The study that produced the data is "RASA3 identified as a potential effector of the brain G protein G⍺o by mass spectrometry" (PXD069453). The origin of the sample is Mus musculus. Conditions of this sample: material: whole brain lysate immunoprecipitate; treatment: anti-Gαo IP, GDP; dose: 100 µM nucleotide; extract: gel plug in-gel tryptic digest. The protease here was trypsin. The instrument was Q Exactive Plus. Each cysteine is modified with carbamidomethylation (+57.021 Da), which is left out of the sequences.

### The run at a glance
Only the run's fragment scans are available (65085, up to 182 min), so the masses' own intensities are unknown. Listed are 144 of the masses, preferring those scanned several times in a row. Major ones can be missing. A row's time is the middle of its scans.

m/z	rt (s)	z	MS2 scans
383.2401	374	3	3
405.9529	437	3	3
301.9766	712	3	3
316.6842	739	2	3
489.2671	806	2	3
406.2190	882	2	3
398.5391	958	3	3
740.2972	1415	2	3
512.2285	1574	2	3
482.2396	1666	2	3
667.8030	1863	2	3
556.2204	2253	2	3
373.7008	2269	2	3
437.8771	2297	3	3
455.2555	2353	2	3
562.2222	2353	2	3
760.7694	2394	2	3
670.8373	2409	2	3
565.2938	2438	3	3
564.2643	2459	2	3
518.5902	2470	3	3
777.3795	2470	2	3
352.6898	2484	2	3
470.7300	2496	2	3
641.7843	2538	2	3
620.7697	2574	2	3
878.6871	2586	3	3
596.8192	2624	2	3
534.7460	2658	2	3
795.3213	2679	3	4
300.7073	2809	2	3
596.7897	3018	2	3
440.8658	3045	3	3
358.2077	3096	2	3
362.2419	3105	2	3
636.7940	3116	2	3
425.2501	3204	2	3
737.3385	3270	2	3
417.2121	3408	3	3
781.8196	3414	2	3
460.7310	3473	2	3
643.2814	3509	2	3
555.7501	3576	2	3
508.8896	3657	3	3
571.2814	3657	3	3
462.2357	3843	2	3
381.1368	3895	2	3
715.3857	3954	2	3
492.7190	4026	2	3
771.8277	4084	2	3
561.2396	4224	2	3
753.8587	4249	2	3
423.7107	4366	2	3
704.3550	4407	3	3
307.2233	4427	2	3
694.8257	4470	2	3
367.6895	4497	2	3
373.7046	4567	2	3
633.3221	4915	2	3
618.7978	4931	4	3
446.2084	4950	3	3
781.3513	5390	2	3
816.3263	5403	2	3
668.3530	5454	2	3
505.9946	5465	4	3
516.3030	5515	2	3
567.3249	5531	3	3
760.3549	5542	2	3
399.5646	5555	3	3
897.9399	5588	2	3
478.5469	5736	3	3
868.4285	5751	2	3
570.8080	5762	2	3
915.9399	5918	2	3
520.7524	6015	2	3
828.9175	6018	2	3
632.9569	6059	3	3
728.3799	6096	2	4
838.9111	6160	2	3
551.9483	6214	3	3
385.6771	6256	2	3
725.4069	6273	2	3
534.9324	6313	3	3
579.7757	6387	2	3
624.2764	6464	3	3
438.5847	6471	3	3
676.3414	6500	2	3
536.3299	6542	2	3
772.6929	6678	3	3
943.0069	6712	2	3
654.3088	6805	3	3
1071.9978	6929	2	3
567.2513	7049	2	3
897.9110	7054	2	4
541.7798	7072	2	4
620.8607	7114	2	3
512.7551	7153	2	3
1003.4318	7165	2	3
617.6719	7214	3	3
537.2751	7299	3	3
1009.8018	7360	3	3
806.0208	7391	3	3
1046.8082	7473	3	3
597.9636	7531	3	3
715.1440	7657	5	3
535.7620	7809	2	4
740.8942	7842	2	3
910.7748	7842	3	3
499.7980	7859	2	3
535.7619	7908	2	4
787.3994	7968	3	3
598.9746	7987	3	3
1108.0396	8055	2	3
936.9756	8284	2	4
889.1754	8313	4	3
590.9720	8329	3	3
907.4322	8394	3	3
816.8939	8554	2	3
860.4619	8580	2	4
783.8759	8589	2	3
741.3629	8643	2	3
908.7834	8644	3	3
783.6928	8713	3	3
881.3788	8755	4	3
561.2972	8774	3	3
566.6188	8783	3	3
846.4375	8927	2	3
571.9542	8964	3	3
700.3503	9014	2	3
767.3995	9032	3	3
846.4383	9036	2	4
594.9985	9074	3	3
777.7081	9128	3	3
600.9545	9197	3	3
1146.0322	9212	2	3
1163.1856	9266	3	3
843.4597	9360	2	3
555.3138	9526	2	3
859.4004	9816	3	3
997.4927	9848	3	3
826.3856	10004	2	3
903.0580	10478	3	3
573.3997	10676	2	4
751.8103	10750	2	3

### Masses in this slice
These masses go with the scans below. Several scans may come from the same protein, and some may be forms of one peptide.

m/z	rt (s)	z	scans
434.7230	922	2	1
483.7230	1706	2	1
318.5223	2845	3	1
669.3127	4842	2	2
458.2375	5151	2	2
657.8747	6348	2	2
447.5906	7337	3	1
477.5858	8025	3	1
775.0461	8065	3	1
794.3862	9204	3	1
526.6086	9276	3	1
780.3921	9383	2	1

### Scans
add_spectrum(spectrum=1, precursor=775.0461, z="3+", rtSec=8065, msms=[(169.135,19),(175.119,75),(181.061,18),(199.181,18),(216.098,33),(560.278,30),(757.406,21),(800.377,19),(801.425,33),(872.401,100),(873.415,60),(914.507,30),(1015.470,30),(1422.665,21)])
Matched peaks: 560.28 is y4+, 801.43 is y6+ +LQ, 914.51 is y7+ +L, 216.10 is b2+ +SQ, 1015.47 is b10+, 873.42 is b16-NH3++
Best hit: SQKGDSPSIDYTELLQHFEK at M+1
Confidence in the match: very likely
Source protein: Protein VAC14 homolog (Vac14, Q80WQ2)

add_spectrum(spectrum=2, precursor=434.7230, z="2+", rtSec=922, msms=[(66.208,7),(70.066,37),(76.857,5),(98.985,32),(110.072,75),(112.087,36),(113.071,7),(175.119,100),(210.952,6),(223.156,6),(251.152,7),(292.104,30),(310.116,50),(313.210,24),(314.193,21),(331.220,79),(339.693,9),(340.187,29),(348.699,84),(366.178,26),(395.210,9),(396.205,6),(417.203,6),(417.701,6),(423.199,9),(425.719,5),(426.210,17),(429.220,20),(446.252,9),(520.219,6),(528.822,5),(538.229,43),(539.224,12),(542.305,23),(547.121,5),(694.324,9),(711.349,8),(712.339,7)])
Matched peaks: 175.12 is y1+ +R, 331.22 is y2+ +R, 446.25 is y3+ +D, 348.70 is y5++ +HL, 310.12 is b3+ +GDH, 423.20 is b4+ +L, 538.23 is b5+ +D, 694.32 is b6+ +R, 313.21 is y2-H2O+, 314.19 is y2-NH3+, 429.22 is y3-NH3+, 542.31 is y4-NH3+, 339.69 is y5-H2O++, 340.19 is y5-NH3++, 292.10 is b3-H2O+, 520.22 is b5-H2O+, 425.72 is prec-H2O++, 426.21 is prec-NH3++, 223.16 is int. HL-CO, 251.15 is int. HL, 366.18 is int. DHL, 110.07 is H immonium, 112.09 is R-NH3 immonium
Best hit: GDHLDRR
Confidence in the match: near certain
Source protein: Protein VAC14 homolog (Vac14, Q80WQ2)

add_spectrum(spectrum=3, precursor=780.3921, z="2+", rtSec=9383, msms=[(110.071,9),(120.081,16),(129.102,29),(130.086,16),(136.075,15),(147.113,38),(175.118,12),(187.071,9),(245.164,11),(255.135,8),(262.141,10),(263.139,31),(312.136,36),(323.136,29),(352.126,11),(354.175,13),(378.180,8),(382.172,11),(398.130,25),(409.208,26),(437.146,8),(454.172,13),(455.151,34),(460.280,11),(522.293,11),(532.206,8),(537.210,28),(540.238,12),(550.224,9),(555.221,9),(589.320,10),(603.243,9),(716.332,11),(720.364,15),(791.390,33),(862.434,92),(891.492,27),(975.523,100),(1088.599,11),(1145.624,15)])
Matched peaks: 147.11 is y1+ +K, 460.28 is y4+ +EAI, 589.32 is y5+ +E, 720.36 is y6+ +M, 791.39 is y7+ +A, 862.43 is y8+ +A, 975.52 is y9+ +L, 1088.60 is y10+ +L, 1145.62 is y11+ +G, 187.07 is b2+ +GE, 129.10 is y1-H2O+, 130.09 is y1-NH3+, 398.13 is b5-NH3+, 454.17 is b6-H2O+, 455.15 is b6-NH3+
Best hit: GEGGNGLLAAMEEAIK
Confidence in the match: near certain
Source protein: Ryanodine receptor 2 (Ryr2, E9Q401)

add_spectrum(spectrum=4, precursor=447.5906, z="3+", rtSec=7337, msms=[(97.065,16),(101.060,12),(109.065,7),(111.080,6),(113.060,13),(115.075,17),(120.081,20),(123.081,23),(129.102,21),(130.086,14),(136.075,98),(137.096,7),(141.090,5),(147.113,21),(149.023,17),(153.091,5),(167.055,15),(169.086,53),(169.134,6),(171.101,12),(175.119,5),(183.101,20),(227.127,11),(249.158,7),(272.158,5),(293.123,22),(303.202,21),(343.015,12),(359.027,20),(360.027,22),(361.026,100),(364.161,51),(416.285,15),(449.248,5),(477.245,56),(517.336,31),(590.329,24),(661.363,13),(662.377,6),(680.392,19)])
Matched peaks: 147.11 is y1+ +K, 303.20 is y3+ +GV, 416.29 is y4+ +L, 517.34 is y5+ +T, 680.39 is y6+ +Y, 293.12 is b2+ +[+26.0157]-EH, 364.16 is b3+ +A, 477.25 is b4+ +L, 590.33 is b5+ +L, 661.36 is b6+ +A, 129.10 is y1-H2O+, 130.09 is y1-NH3+, 662.38 is y6-H2O+, 449.25 is a4+, 272.16 is int. TLG, 136.08 is Y immonium
Best hit: [+26.0157]-EHALLAYTLGVK
Confidence in the match: very likely
Source protein: Elongation factor 1-alpha 1 (Eef1a1, P10126) (or a close relative)

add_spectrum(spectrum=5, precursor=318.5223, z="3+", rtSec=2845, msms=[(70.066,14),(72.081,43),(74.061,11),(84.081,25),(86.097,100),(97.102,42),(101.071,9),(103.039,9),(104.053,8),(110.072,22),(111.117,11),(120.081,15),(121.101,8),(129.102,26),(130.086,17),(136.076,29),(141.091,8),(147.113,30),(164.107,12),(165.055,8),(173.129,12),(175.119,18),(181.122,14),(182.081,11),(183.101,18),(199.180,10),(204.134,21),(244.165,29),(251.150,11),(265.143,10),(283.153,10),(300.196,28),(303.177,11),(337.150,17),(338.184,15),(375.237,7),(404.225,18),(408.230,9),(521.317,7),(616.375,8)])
Matched peaks: 175.12 is y1+ +R, 303.18 is y2+ +Q, 404.23 is y3+ +T, 616.38 is y5+ +LV, 338.18 is b3+ +SIH, 173.13 is a2+, 72.08 is V immonium, 74.06 is T immonium, 86.10 is L/I immonium, 101.07 is Q immonium, 110.07 is H immonium
Best hit: SIHLVTQR
Confidence in the match: near certain
Source protein: Ral GTPase-activating protein subunit beta (Ralgapb, Q8BQZ4)

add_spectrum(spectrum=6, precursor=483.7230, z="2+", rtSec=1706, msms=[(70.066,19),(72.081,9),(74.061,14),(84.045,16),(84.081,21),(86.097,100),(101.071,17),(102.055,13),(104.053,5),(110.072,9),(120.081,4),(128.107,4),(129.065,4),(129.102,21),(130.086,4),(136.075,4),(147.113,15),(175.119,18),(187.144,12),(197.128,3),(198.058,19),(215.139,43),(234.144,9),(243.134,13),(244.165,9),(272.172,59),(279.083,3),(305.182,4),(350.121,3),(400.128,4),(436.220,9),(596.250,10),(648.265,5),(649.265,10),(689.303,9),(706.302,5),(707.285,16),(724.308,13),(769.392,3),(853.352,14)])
Matched peaks: 147.11 is y1+ +K, 234.14 is y2+ +S, 305.18 is y3+ +A, 436.22 is y4+ +M, 596.25 is y5+ +C, 724.31 is y6+ +Q, 853.35 is y7+ +E, 243.13 is b2+ +LE, 129.10 is y1-H2O+, 130.09 is y1-NH3+, 706.30 is y6-H2O+, 707.29 is y6-NH3+, 215.14 is a2+, 84.05 is E-H2O immonium, 84.08 is K-NH3 immonium, 86.10 is L/I immonium, 101.07 is Q immonium, 102.06 is E immonium, 104.05 is M immonium
Best hit: LEQCMASK
Confidence in the match: near certain
Source protein: Exocyst complex component 4 (Exoc4, O35382)

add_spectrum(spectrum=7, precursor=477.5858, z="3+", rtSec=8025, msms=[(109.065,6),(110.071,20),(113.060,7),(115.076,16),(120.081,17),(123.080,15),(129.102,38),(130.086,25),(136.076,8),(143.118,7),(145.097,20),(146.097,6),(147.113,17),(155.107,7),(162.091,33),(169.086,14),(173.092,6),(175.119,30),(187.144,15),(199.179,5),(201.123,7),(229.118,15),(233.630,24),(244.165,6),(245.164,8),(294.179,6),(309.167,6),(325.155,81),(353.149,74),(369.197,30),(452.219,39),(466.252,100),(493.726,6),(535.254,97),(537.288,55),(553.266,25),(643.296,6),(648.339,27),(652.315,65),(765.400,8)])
Matched peaks: 175.12 is y1+ +R, 369.20 is y3+ +GH, 466.25 is y4+ +P, 233.63 is y4++, 537.29 is y5+ +A, 652.32 is y6+ +D, 765.40 is y7+ +I, 353.15 is b2+ +[+26.0157]-YY, 452.22 is b3+ +V, 553.27 is b4+ +T, 535.25 is b4-H2O+, 648.34 is b5-H2O+, 162.09 is a1+, 325.16 is a2+, 201.12 is int. VT, 229.12 is int. ID, 110.07 is H immonium, 136.08 is Y immonium
Best hit: [+26.0157]-YYVTIIDAPGHR
Confidence in the match: very likely
Source protein: Elongation factor 1-alpha 1 (Eef1a1, P10126)

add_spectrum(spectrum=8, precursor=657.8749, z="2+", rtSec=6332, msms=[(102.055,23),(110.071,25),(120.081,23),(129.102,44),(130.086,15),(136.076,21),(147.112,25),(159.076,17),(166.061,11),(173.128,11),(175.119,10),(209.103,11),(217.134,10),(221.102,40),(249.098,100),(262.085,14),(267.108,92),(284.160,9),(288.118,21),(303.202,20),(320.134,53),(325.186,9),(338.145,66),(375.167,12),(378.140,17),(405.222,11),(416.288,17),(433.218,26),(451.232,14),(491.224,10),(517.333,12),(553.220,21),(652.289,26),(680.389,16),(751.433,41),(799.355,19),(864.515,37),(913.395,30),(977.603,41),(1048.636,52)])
Compared with scan 4, the neutral mass is about 26.01 Da lighter. The peaks in common include that scan's y1+, y3+, y4+ and y5+. Shifted by that mass: that scan's b2+ to 267.11, b3+ to 338.15, b4+ to 451.23.
Matched peaks: 147.11 is y1+ +K, 303.20 is y3+ +GV, 416.29 is y4+ +L, 517.33 is y5+ +T, 751.43 is y7+ +AY, 864.52 is y8+ +L, 977.60 is y9+ +L, 1048.64 is y10+ +A, 267.11 is b2+ +EH, 338.15 is b3+ +A, 451.23 is b4+ +L, 129.10 is y1-H2O+, 130.09 is y1-NH3+, 249.10 is b2-H2O+, 320.13 is b3-H2O+, 433.22 is b4-H2O+, 102.06 is a1+, 209.10 is int. HA, 110.07 is H immonium, 136.08 is Y immonium
Best hit: EHALLAYTLGVK
Confidence in the match: near certain
Source protein: Elongation factor 1-alpha 1 (Eef1a1, P10126) (or a close relative)

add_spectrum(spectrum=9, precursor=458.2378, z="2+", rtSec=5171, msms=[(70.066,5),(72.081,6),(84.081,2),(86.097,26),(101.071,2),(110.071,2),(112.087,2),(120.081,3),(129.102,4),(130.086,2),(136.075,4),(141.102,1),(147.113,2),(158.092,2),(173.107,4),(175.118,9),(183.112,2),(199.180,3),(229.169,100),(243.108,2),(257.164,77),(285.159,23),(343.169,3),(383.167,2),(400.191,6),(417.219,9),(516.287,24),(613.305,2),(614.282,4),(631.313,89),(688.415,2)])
Matched peaks: none made
Best hit: no confident match

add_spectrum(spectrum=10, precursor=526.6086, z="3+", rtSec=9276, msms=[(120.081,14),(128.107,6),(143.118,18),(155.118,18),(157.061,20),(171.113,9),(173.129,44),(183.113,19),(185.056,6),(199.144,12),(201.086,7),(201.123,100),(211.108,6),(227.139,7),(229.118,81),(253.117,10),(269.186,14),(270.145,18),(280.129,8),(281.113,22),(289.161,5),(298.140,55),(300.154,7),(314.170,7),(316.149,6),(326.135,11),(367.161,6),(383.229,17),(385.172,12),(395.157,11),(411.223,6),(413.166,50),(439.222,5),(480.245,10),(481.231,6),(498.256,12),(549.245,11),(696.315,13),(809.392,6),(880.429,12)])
Matched peaks: 289.16 is y2+ +NR, 549.25 is y4+ +ME, 696.32 is y5+ +F, 809.39 is y6+ +L, 880.43 is y7+ +A, 171.11 is b2+ +GL, 143.12 is a2+, 120.08 is F immonium
Best hit: GLASGNVVALFMENR
Confidence in the match: very likely
Source protein: Long-chain fatty acid transport protein 4 (Slc27a4, Q91VE0)

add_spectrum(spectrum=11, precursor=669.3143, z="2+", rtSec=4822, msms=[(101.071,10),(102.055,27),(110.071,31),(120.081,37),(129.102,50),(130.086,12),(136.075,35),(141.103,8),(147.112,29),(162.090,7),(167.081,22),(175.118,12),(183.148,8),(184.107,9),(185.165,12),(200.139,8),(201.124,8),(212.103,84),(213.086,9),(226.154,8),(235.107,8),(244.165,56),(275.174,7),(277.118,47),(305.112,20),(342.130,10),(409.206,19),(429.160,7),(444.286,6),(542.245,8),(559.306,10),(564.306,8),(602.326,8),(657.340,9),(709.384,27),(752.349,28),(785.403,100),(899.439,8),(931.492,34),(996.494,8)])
Matched peaks: 147.11 is y1+ +K, 244.17 is y2+ +P, 444.29 is y4+ +SL, 559.31 is y5+ +D, 785.40 is y7+ +PE, 899.44 is y8+ +N, 996.49 is y9+ +P, 213.09 is b2+ +[-17.0265]-QT, 342.13 is b3+ +E, 129.10 is y1-H2O+, 130.09 is y1-NH3+, 226.15 is y2-H2O+, 429.16 is int. PEDS, 542.25 is int. PEDSL, 101.07 is Q immonium, 102.06 is E immonium
Best hit: [-17.0265]-QTEPNPEDSLPK
Confidence in the match: near certain
Source protein: Protein VAC14 homolog (Vac14, Q80WQ2)

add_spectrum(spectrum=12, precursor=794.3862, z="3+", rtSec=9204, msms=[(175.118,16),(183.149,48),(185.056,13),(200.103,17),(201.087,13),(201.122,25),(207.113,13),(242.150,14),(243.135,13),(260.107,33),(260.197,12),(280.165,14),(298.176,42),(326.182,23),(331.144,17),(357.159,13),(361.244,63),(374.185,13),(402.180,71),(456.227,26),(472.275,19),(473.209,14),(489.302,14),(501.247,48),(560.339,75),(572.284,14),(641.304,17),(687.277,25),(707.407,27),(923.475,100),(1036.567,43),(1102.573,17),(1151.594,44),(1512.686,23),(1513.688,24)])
Matched peaks: 260.20 is y2+ +LK, 361.24 is y3+ +T, 489.30 is y4+ +Q, 560.34 is y5+ +A, 707.41 is y6+ +F, 923.48 is y8+ +ES, 1036.57 is y9+ +L, 1151.59 is y10+ +D, 1512.69 is y13+ +SNC, 260.11 is b3+ +AGM, 331.14 is b4+ +A, 402.18 is b5+ +A, 501.25 is b6+ +V, 572.28 is b7+ +A, 472.28 is y4-NH3+, 641.30 is b8-H2O+, 374.19 is a5+, 200.10 is int. AQ, 201.12 is int. IS, 242.15 is int. AAV, 243.14 is int. LE, 280.17 is int. SPI-H2O, 298.18 is int. SPI, 687.28 is int. PISNCD, 1513.69 is y13+ isotope
Best hit: AGMAAVASPISNCDLESFAQTLK
Confidence in the match: near certain
Source protein: Long-chain fatty acid transport protein 4 (Slc27a4, Q91VE0)

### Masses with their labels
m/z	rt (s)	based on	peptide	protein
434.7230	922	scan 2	GDHLDRR	Vac14
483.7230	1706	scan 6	LEQCMASK	Exoc4
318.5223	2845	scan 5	SIHLVTQR	Ralgapb
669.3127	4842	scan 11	[-17.0265]-QTEPNPEDSLPK	Vac14
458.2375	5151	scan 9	unlabelled	-
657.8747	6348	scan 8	EHALLAYTLGVK	Eef1a1 (or a close relative)
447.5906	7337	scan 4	[+26.0157]-EHALLAYTLGVK	Eef1a1 (or a close relative)
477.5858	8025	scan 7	[+26.0157]-YYVTIIDAPGHR	Eef1a1
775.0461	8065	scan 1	SQKGDSPSIDYTELLQHFEK at M+1	Vac14
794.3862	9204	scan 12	AGMAAVASPISNCDLESFAQTLK	Slc27a4
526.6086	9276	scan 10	GLASGNVVALFMENR	Slc27a4
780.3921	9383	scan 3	GEGGNGLLAAMEEAIK	Ryr2

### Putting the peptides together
- Scans 1, 2 and 11: 3 peptides of Protein VAC14 homolog (Vac14, Q80WQ2). These scans cover residues 349-360, 738-757 and 773-779 of its 782 residues.
- Scans 4, 7 and 8: 2 peptides of Elongation factor 1-alpha 1 (Eef1a1, P10126). These scans cover residues 85-96 and 135-146 of its 462 residues. 1 of the peptides could also come from a close relative.
- Scans 10 and 12: 2 peptides of Long-chain fatty acid transport protein 4 (Slc27a4, Q91VE0). These scans cover residues 122-136 and 548-570 of its 643 residues.